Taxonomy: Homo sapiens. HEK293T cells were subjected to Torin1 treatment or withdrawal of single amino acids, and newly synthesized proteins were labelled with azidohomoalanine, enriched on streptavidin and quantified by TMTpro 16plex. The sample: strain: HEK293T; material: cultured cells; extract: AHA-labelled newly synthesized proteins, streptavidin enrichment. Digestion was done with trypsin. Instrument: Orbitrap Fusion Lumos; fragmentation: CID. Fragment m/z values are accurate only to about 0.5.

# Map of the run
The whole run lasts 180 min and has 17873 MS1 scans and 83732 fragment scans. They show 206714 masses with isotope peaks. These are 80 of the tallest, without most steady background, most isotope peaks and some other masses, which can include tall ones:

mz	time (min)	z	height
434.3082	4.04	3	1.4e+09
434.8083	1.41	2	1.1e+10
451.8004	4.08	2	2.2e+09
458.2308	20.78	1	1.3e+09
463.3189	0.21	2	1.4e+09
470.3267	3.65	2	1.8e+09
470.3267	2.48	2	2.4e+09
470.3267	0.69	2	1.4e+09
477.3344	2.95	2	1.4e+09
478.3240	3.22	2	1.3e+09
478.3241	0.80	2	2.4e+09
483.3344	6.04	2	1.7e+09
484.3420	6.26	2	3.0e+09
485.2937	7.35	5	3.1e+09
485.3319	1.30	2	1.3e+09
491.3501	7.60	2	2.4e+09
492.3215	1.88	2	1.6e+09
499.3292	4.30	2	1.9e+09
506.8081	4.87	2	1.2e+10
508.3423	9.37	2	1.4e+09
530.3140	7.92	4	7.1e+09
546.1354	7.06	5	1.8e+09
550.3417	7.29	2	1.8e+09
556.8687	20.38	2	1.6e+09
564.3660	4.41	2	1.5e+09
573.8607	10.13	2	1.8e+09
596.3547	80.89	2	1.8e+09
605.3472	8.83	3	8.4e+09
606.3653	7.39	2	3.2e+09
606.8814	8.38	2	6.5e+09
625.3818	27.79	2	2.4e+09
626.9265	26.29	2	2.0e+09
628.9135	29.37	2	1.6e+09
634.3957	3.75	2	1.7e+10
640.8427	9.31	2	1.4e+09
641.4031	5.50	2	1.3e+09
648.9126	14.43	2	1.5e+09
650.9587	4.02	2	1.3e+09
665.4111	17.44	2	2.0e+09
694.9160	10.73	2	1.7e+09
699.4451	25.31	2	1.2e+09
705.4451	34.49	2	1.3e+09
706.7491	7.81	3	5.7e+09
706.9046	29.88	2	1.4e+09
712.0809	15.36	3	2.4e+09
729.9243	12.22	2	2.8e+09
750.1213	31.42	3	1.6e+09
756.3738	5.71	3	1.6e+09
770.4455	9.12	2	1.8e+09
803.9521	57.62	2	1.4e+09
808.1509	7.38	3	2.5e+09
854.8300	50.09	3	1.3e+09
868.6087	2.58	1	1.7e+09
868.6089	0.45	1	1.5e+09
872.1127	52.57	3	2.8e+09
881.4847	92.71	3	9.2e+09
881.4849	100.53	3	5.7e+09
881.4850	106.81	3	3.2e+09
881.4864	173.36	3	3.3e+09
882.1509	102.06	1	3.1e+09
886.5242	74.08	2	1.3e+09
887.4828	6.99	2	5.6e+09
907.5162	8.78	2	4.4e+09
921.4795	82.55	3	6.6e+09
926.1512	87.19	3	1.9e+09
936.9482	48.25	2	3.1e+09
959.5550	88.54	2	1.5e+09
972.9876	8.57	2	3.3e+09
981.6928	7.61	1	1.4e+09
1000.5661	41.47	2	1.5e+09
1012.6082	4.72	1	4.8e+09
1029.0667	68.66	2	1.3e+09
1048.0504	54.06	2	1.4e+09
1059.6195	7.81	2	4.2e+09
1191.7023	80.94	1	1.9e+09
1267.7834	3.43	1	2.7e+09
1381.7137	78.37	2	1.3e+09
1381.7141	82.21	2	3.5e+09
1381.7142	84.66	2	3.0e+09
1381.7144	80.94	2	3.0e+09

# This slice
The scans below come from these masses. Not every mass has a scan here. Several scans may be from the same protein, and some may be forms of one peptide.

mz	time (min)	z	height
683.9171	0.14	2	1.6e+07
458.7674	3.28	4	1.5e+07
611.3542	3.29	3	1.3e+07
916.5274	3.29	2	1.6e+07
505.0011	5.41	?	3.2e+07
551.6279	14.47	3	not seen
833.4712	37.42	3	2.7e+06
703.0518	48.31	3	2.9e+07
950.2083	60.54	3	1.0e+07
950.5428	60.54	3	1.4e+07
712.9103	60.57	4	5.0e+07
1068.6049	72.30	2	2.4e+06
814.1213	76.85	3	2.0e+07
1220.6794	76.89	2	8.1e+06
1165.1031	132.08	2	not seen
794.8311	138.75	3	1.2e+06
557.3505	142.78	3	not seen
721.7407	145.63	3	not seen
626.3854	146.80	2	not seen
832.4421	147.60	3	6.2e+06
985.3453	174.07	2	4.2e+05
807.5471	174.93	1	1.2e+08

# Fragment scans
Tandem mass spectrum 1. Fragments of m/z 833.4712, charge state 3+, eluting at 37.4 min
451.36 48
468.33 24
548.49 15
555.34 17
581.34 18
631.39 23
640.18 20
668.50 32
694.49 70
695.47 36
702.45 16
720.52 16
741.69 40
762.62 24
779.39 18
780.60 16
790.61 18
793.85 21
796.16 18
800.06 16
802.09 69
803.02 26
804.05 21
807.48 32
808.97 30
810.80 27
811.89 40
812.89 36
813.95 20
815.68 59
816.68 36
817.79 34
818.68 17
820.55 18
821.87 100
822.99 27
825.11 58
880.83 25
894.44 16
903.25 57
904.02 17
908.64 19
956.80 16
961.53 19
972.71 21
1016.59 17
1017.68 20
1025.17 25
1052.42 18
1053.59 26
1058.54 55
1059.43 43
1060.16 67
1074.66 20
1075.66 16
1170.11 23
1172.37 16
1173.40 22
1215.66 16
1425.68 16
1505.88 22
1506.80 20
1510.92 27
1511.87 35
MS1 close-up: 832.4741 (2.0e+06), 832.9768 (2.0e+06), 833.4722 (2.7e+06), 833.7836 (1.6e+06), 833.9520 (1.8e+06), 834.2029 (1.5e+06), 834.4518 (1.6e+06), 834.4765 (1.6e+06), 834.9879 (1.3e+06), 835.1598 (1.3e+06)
Proposed sequence: no peptide assigned

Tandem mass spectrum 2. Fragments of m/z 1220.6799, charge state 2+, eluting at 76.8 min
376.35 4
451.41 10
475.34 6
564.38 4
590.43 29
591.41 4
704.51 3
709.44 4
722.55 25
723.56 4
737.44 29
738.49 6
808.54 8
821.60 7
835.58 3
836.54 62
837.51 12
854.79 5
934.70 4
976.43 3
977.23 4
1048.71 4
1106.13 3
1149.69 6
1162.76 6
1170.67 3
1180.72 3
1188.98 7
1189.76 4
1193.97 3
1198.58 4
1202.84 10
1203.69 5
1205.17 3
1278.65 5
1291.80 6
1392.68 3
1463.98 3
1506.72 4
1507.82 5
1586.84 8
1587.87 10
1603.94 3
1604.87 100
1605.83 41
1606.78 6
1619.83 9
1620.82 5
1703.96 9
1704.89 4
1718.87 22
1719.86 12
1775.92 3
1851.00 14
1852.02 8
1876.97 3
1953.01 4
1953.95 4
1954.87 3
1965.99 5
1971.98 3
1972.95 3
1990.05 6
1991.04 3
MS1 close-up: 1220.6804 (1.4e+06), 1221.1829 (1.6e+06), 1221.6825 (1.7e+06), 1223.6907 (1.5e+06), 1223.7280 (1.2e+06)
Proposed sequence: [TMTpro]-AVDFVPSEENNLVGTLK[TMTpro] (99%)
Source protein: Pre-rRNA-processing protein TSR1 homolog (TSR1, Q2NL82)
Annotation: 376.35: b1; 451.41: y1; 475.34: b2; 564.38: y2; 590.43: b3; 591.41: b3 iso1; 704.51: y4-18; 709.44: a4; 722.55: y4; 723.56: y4 iso1; 737.44: b4; 738.49: b4 iso1; 808.54: a5; 821.60: y5; 836.54: b5; 837.51: b5 iso1; 934.70: y6; 1048.71: y7; 1149.69: b8; 1162.76: y8; 1278.65: b9; 1291.80: y9; 1392.68: b10; 1506.72: b11; 1507.82: y11; 1586.84: y12-18; 1587.87: y12-17; 1604.87: y12; 1605.83: y12 iso1; 1619.83: b12; 1620.82: b12 iso1; 1703.96: y13; 1704.89: y13 iso1; 1718.87: b13; 1719.86: b13 iso1; 1775.92: b14; 1851.00: y14; 1852.02: y14 iso1; 1876.97: b15; 1965.99: y15; 1971.98: b16-18; 1972.95: b16-18 iso1; 1990.05: b16; 1991.04: b16 iso1

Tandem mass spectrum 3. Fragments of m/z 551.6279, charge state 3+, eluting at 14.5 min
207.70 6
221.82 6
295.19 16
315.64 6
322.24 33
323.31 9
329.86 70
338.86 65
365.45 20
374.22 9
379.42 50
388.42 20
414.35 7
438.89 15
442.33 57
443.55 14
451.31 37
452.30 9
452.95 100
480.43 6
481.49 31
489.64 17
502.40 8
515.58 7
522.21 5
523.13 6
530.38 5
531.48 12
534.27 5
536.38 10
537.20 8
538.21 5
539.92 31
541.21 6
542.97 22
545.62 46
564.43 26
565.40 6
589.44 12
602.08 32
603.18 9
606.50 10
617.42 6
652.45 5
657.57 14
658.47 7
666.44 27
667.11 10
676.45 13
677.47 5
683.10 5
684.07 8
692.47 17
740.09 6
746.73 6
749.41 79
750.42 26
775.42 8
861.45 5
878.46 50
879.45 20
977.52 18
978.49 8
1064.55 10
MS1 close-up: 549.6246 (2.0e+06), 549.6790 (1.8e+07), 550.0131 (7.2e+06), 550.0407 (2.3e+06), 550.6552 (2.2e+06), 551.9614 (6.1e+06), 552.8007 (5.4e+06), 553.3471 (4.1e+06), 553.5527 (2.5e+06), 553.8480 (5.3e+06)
Proposed sequence: [TMTpro]-HFSVEGQLEFR (99%)
Source protein: Heat shock protein HSP 90-alpha (HSP90AA1, P07900) (or a close relative)
Annotation: 221.82: b1(2+); 295.19: b2(2+); 322.24: y2; 338.86: b3(2+); 388.42: b4(2+); 414.35: a1; 442.33: b1; 451.31: y3; 452.30: y3 iso1; 452.95: b5(2+); 480.43: y8-18(2+); 481.49: b6(2+); 489.64: y8(2+); 536.38: b7-18(2+); 564.43: y4; 565.40: y4 iso1; 589.44: b2; 602.08: b8(2+); 606.50: y10(2+); 657.57: b9-18(2+); 666.44: b9(2+); 676.45: b3; 677.47: b3 iso1; 692.47: y5; 740.09: b10(2+); 749.41: y6; 750.42: y6 iso1; 775.42: b4; 861.45: y7-17; 878.46: y7; 879.45: y7 iso1; 977.52: y8; 978.49: y8 iso1; 1064.55: y9

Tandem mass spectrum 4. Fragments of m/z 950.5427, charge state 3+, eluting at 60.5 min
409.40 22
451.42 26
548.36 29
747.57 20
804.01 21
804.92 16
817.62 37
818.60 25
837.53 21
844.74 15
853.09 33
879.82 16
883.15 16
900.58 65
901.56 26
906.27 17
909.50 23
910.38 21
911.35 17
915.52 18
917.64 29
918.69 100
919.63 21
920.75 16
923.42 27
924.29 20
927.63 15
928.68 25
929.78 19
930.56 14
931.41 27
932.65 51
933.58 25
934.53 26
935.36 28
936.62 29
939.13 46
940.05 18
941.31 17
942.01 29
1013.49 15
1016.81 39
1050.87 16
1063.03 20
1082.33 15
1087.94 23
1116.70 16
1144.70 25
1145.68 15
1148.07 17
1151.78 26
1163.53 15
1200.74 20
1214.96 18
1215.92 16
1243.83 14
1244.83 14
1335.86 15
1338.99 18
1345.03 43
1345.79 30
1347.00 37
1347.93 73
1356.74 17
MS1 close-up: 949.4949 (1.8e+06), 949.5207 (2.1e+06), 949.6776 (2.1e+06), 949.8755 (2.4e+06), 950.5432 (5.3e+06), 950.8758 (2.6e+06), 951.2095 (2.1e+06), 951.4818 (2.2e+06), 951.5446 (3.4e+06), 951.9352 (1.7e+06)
Proposed sequence: [TMTpro]-GYSLVSGGTDN[Deamidated]HLVLVDLRPK[TMTpro] (85%); else [TMTpro]-GYSLVSGGTDNHLVLVDLRPK[TMTpro] picked at isotope +1 (10%)
Deamidation and a 13C precursor both add about 1 Da.
Source protein: Serine hydroxymethyltransferase, mitochondrial (SHMT2, P34897)
Annotation for the first candidate: 409.40: y4(2+); 451.42: y1; 548.36: y2; 747.57: b12(2+) or y10(2+); 804.01: b13(2+); 817.62: y4; 818.60: y4 iso1; 932.65: y5; 933.58: y5 iso1; 942.01: y14(2+); 1016.81: b17(2+); 1063.03: y17(2+); 1144.70: y7; 1145.68: y7 iso1; 1151.78: b19(2+); 1163.53: y19(2+); 1243.83: y8; 1356.74: b11 or y9

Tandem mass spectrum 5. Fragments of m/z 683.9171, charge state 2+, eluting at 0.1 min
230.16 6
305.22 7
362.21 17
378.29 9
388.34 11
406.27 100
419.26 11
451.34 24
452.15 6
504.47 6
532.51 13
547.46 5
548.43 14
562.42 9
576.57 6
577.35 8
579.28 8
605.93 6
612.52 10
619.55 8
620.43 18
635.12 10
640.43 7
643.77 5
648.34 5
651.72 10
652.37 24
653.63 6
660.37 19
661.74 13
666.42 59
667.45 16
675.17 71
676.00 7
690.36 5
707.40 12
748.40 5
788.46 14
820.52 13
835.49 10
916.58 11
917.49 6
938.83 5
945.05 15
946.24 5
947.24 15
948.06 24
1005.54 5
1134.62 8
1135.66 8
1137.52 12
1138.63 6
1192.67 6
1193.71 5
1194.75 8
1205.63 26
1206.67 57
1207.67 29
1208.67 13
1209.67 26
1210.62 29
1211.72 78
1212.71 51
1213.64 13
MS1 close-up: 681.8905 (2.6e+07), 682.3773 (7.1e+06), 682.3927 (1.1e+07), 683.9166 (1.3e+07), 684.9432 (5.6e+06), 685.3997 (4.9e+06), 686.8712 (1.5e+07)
Proposed sequence: [TMTpro]-GGLQQQK[TMTpro] (99%)
Source protein: U6 snRNA-associated Sm-like protein LSm4 (LSM4, Q9Y4Z0)
Annotation: 362.21: b1; 419.26: b2; 451.34: y1; 452.15: y1 iso1; 504.47: a3; 562.42: y2-17; 579.28: y2; 660.37: b4; 675.17: p-18(2+); 690.36: y3-17; 707.40: y3; 788.46: b5; 835.49: y4; 916.58: b6; 917.49: b6 iso1; 1005.54: y6

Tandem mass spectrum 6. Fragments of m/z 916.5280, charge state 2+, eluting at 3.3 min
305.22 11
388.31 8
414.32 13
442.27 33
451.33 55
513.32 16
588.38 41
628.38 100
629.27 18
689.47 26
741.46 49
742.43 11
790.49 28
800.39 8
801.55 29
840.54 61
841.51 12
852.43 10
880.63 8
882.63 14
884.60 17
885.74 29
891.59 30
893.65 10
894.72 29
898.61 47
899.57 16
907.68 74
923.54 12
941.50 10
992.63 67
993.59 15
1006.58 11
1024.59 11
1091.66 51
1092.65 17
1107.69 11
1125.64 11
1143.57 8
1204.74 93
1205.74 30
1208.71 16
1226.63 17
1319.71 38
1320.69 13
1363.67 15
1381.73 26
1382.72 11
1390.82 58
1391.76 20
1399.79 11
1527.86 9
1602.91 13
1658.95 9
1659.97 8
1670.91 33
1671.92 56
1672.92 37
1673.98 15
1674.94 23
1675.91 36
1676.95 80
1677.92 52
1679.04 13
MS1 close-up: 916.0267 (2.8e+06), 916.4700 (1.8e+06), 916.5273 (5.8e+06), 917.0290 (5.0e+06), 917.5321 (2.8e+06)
Proposed sequence: [TMTpro]-HADIVTTTTHK[TMTpro] (99%)
Source protein: Serine hydroxymethyltransferase, mitochondrial (SHMT2, P34897)
Annotation: 414.32: a1; 442.27: b1; 451.33: y1; 513.32: b2; 588.38: y2; 628.38: b3; 629.27: b3 iso1; 689.47: y3; 741.46: b4; 742.43: b4 iso1; 790.49: y4; 840.54: b5; 841.51: b5 iso1; 891.59: y5; 907.68: p-18(2+); 923.54: b6-18; 941.50: b6; 992.63: y6; 993.59: y6 iso1; 1024.59: b7-18; 1091.66: y7; 1092.65: y7 iso1; 1125.64: b8-18; 1143.57: b8; 1204.74: y8; 1205.74: y8 iso1; 1226.63: b9-18; 1319.71: y9; 1320.69: y9 iso1; 1363.67: b10-18; 1381.73: b10; 1382.72: b10 iso1; 1390.82: y10; 1391.76: y10 iso1

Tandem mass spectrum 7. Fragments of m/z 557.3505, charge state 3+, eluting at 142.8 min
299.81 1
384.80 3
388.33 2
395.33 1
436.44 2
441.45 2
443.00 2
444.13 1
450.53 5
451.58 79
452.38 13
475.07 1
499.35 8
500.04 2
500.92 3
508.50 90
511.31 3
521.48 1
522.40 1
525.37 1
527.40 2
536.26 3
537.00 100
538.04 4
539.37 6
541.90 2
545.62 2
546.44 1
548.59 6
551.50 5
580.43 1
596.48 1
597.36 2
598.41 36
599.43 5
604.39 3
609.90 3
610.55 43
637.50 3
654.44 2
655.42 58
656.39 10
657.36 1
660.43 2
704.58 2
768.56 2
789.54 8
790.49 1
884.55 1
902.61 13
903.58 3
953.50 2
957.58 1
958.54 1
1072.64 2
Proposed sequence: [TMTpro]-ELLELLGFK[TMTpro] (99%)
Source protein: Glutathione S-transferase C-terminal domain-containing protein (GSTCD, Q8NEC7)
Annotation: 384.80: y4(2+); 441.45: y5(2+); 443.00: b5-18(2+); 451.58: b5(2+) or y1; 499.35: b6-18(2+); 508.50: b6(2+); 537.00: b7(2+); 598.41: y2; 599.43: y2 iso1; 610.55: b8(2+); 637.50: y3-18; 655.42: y3; 656.39: y3 iso1; 768.56: y4; 789.54: b4; 790.49: b4 iso1; 902.61: b5; 903.58: b5 iso1; 1072.64: b7

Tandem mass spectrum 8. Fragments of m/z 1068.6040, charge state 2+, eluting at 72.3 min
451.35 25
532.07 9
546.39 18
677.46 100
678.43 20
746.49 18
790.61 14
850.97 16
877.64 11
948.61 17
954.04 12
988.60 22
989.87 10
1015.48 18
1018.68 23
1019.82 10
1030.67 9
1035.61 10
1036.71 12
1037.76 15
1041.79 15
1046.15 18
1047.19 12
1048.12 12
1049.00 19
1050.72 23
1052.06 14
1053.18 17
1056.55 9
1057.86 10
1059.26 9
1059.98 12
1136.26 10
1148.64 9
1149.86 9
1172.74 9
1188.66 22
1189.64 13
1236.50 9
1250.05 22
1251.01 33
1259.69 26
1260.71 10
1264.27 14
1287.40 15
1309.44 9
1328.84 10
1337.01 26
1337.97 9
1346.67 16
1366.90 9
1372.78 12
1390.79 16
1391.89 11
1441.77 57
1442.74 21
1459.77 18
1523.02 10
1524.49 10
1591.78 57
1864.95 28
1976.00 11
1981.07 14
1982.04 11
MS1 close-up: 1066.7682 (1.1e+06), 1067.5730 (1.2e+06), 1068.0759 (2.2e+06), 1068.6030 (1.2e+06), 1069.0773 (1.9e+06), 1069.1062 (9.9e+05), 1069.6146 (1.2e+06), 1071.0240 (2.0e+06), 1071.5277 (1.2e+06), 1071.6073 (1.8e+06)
Proposed sequence: [TMTpro]-VLNDLEAEASLPEK[TMTpro] (99%)
Source protein: Nucleolar protein 16 (NOP16, Q9Y3C1)
Annotation: 451.35: y1; 677.46: y3; 678.43: y3 iso1; 746.49: b4; 790.61: y4; 877.64: y5; 948.61: y6; 988.60: b6; 1148.64: y8; 1188.66: b8; 1189.64: b8 iso1; 1259.69: b9; 1346.67: b10; 1372.78: y10-18; 1390.79: y10; 1391.89: y10 iso1; 1441.77: b11-18; 1459.77: b11

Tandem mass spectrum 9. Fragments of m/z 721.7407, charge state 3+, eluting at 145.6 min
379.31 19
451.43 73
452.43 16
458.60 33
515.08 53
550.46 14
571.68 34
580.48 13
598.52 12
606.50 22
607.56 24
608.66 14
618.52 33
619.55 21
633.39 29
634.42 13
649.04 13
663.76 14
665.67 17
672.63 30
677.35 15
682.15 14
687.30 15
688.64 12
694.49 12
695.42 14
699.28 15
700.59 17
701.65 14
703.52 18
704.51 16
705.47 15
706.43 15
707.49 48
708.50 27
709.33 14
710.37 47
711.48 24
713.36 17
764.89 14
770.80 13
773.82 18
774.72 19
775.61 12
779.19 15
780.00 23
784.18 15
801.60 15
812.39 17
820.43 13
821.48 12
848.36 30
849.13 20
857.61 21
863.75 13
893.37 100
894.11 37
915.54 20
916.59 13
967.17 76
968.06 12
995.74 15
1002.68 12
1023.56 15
Proposed sequence: [TMTpro]-LSQPAGGLLDSITNIFGR (90%)
Source protein: Autophagy-related protein 16-1 (ATG16L1, Q676U5)
Annotation: 379.31: y3; 515.08: b8(2+); 571.68: b9(2+); 606.50: y5; 633.39: b3; 634.42: b3 iso1; 672.63: b11(2+); 682.15: y13(2+); 707.49: y6; 708.50: y6 iso1; 801.60: b5; 820.43: y7; 893.37: b15(2+); 915.54: b7; 916.59: b7 iso1

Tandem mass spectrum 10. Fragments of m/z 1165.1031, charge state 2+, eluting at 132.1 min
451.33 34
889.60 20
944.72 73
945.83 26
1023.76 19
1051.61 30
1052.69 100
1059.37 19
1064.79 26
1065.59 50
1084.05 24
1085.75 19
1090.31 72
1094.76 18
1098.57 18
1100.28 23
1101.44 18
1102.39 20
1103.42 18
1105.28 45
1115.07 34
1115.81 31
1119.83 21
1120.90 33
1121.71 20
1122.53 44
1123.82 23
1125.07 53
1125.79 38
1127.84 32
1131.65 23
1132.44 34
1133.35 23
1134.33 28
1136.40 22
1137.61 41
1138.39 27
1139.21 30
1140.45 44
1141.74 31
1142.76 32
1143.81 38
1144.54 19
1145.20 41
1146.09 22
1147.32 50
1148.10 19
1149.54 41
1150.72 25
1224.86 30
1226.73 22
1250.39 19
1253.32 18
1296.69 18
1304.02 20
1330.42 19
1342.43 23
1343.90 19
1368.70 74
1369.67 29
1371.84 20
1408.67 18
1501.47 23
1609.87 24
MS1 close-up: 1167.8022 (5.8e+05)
Proposed sequence: not identified

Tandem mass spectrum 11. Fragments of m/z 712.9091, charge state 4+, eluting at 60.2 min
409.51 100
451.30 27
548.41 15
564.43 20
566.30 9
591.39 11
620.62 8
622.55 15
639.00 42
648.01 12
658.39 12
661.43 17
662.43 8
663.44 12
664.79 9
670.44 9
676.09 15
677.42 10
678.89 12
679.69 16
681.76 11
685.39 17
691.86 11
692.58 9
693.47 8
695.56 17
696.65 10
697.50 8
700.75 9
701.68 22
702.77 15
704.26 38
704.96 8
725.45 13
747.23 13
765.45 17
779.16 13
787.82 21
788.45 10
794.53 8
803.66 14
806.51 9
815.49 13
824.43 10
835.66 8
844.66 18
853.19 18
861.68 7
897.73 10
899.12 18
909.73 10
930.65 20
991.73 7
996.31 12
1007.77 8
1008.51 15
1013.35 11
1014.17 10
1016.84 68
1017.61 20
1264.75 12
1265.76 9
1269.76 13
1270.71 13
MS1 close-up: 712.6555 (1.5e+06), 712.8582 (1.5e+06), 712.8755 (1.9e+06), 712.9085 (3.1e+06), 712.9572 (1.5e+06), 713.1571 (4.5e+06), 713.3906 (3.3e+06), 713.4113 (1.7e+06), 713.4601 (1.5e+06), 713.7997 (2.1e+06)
Relative to scan 4, this peptide measures about 1.00 Da lighter. Shared peaks include scan 4's b13(2+), b17(2+), y1, y2 and y4(2+).
Proposed sequence: [TMTpro]-GYSLVSGGTDNHLVLVDLRPK[TMTpro] (99%)
Source protein: Serine hydroxymethyltransferase, mitochondrial (SHMT2, P34897)
Annotation: 409.51: y4(2+); 451.30: y1; 548.41: y2; 622.55: y8(2+); 704.26: y3; 725.45: b4; 747.23: b12(2+) or y10(2+); 803.66: b13(2+); 806.51: b5-18; 824.43: b5; 853.19: b14(2+) or y12-18(2+); 909.73: b15(2+); 1013.35: y16(2+); 1016.84: b17(2+)

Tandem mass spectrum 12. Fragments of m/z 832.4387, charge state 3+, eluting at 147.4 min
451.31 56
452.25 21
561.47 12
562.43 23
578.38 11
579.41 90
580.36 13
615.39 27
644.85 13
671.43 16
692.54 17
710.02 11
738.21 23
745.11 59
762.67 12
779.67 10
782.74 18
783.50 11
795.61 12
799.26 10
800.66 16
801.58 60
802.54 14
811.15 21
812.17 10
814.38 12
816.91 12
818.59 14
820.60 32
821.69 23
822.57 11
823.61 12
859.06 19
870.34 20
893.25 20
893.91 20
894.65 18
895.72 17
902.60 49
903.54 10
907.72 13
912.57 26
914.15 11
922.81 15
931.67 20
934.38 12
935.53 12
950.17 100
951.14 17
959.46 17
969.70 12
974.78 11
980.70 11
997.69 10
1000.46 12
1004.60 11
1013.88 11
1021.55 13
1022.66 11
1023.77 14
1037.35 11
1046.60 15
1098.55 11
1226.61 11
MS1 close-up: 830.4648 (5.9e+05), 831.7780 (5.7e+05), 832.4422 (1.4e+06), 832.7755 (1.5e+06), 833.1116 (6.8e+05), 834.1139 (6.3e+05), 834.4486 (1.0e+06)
Proposed sequence: [TMTpro]-FYPAEWQDFLDSLQK[TMTpro] (99%)
Source protein: Nucleolar protein 16 (NOP16, Q9Y3C1)
Annotation: 451.31: y1; 562.43: y2-17; 579.41: y2; 580.36: y2 iso1; 615.39: b2; 671.43: b8(2+); 692.54: y3; 745.11: b9(2+); 779.67: y4; 801.58: b10(2+); 859.06: b11(2+); 894.65: y5; 902.60: b12(2+); 912.57: b5; 950.17: b13-18(2+); 1098.55: b6; 1226.61: b7

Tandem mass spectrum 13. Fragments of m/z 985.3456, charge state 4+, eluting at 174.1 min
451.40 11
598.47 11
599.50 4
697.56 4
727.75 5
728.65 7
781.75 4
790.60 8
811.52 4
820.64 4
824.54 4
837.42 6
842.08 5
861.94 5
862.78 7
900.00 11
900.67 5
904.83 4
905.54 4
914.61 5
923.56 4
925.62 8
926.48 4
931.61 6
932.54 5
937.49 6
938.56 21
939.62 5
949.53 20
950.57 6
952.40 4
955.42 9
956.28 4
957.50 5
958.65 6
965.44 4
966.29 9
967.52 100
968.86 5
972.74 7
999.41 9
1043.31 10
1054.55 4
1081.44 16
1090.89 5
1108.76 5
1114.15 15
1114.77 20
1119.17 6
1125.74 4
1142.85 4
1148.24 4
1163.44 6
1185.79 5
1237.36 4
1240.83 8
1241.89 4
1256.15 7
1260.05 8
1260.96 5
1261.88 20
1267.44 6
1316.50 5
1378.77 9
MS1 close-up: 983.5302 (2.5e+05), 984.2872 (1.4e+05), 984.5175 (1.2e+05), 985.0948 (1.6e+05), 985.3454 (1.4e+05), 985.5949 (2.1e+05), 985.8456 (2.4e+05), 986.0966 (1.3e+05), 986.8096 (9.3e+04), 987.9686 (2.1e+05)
Proposed sequence: [TMTpro]-FLQTIK[TMTpro]DIASAIK[TMTpro]ELLDTVNNVFK[TMTpro] picked at isotope +1 (95%)
Source protein: Programmed cell death protein 10 (PDCD10, Q9BUL8)
Annotation: 451.40: y1; 598.47: y2; 599.50: y2 iso1; 697.56: y3; 811.52: y4; 900.00: b16(3+); 925.62: y5; 926.48: y5 iso1; 938.56: b17(3+); 955.42: b12(2+); 1043.31: b20(3+) or y20-17(3+); 1081.44: b21(3+); 1114.15: b22(3+); 1125.74: y7; 1185.79: y16(2+); 1240.83: y8; 1241.89: y8 iso1

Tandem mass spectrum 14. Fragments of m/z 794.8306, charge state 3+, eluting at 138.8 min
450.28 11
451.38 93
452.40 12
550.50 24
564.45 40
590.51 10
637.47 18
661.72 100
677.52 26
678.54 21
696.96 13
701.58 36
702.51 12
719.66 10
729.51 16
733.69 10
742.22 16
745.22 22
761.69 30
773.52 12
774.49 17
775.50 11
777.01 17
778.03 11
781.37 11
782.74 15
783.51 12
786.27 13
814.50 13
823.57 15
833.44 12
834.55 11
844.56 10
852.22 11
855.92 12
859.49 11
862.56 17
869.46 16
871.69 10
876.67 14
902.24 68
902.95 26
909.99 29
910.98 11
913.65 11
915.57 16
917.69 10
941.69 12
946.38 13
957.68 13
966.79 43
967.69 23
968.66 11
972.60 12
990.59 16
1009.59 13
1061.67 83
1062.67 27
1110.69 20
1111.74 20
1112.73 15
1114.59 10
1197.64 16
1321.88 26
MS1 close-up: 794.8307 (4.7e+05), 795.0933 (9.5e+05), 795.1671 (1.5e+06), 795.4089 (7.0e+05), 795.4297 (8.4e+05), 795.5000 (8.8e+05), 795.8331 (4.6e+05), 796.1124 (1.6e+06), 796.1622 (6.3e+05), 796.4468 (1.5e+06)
Proposed sequence: [TMTpro]-QMLISLAPPVLTLHLK[TMTpro] (99%)
Source protein: Ubiquitin carboxyl-terminal hydrolase 16 (USP16, Q9Y5T5)
Annotation: 451.38: y1; 452.40: y1 iso1; 564.45: y2; 661.72: y9(2+); 677.52: b3; 696.96: y10(2+); 701.58: y3; 702.51: y3 iso1; 773.52: b4-17; 814.50: y4; 915.57: y5; 957.68: b15-18(2+); 966.79: b15(2+); 972.60: b6-18; 990.59: b6; 1061.67: b7; 1062.67: b7 iso1; 1321.88: y9

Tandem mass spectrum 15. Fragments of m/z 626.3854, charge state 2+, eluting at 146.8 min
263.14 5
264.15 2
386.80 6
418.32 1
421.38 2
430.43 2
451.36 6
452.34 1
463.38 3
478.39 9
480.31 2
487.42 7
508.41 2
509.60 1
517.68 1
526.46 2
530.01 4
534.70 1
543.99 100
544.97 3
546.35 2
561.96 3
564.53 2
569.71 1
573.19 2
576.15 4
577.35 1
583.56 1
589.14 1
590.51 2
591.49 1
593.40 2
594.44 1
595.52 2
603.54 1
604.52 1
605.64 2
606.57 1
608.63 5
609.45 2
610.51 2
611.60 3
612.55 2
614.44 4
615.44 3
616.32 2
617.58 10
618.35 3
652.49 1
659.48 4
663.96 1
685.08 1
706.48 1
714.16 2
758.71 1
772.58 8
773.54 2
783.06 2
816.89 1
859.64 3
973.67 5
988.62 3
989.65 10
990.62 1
Proposed sequence: [TMTpro]-LQLLSNLF (90%)
Source protein: Eukaryotic translation initiation factor 3 subunit M (EIF3M, Q7L2H7)
Annotation: 463.38: y4-17; 480.31: y4; 546.35: b2; 593.40: y5; 617.58: p-18(2+); 659.48: b3; 772.58: b4; 773.54: b4 iso1; 859.64: b5; 973.67: b6

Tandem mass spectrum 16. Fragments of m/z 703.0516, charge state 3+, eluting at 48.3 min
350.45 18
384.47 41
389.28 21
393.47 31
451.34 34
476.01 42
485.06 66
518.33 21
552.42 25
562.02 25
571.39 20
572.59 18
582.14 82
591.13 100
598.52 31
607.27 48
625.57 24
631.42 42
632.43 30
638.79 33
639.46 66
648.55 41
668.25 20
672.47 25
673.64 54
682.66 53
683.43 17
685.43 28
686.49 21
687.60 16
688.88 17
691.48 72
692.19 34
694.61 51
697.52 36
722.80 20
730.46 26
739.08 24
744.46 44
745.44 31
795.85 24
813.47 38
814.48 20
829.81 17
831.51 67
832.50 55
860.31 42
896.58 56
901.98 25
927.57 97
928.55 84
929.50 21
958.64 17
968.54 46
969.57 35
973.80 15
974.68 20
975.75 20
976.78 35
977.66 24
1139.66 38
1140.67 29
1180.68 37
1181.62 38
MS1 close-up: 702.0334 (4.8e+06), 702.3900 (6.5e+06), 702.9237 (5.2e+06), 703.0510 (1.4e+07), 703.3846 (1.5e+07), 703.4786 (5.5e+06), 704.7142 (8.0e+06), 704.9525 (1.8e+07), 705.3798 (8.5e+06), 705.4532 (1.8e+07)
Proposed sequence: [TMTpro]-H[Oxidation]LEINPDHSIIETLR (70%); else anything else (30%)
Source protein: Heat shock protein HSP 90-alpha (HSP90AA1, P07900), if the peptide is right
Annotation: 389.28: y3; 485.06: y8(2+); 518.33: y4; 571.39: b2; 591.13: y10(2+); 631.42: y5; 638.79: b8(2+); 672.47: a3; 682.66: b9(2+); 739.08: b10(2+); 744.46: y6; 795.85: b11(2+); 813.47: b4; 814.48: b4 iso1; 831.51: y7; 860.31: b12(2+); 927.57: b5; 968.54: y8; 969.57: y8 iso1; 1139.66: b7; 1140.67: b7 iso1; 1180.68: y10

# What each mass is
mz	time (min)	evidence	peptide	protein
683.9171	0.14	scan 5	[TMTpro]-GGLQQQK[TMTpro]	LSM4
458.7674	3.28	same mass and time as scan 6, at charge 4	[TMTpro]-HADIVTTTTHK[TMTpro]	SHMT2
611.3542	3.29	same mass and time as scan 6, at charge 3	[TMTpro]-HADIVTTTTHK[TMTpro]	SHMT2
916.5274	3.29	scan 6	[TMTpro]-HADIVTTTTHK[TMTpro]	SHMT2
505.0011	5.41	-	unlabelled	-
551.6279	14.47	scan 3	[TMTpro]-HFSVEGQLEFR	HSP90AA1 (or a close relative)
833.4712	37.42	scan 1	unlabelled	-
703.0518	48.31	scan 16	[TMTpro]-H[Oxidation]LEINPDHSIIETLR (uncertain)	HSP90AA1, if the peptide is right
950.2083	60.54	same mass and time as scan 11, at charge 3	[TMTpro]-GYSLVSGGTDNHLVLVDLRPK[TMTpro]	SHMT2
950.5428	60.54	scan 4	[TMTpro]-GYSLVSGGTDN[Deamidated]HLVLVDLRPK[TMTpro]	SHMT2
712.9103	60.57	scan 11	[TMTpro]-GYSLVSGGTDNHLVLVDLRPK[TMTpro]	SHMT2
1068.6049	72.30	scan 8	[TMTpro]-VLNDLEAEASLPEK[TMTpro]	NOP16
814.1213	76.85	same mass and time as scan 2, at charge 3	[TMTpro]-AVDFVPSEENNLVGTLK[TMTpro]	TSR1
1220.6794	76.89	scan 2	[TMTpro]-AVDFVPSEENNLVGTLK[TMTpro]	TSR1
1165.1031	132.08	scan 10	unlabelled	-
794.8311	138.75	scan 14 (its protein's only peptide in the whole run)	[TMTpro]-QMLISLAPPVLTLHLK[TMTpro]	USP16 (rests on one peptide)
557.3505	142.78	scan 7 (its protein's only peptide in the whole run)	[TMTpro]-ELLELLGFK[TMTpro]	GSTCD (rests on one peptide)
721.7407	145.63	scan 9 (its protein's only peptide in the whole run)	[TMTpro]-LSQPAGGLLDSITNIFGR	ATG16L1 (rests on one peptide)
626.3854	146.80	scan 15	[TMTpro]-LQLLSNLF	EIF3M
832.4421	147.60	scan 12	[TMTpro]-FYPAEWQDFLDSLQK[TMTpro]	NOP16
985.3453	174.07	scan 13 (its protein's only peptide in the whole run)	[TMTpro]-FLQTIK[TMTpro]DIASAIK[TMTpro]ELLDTVNNVFK[TMTpro] picked at isotope +1	PDCD10 (rests on one peptide)
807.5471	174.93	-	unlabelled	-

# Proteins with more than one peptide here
- Scans 4, 6 and 11: 2 peptides of Serine hydroxymethyltransferase, mitochondrial (SHMT2, P34897). These scans cover residues 270-280 and 369-389 of its 504 residues.
- Scans 8 and 12: 2 peptides of Nucleolar protein 16 (NOP16, Q9Y3C1). These scans cover residues 93-106 and 158-172 of its 178 residues.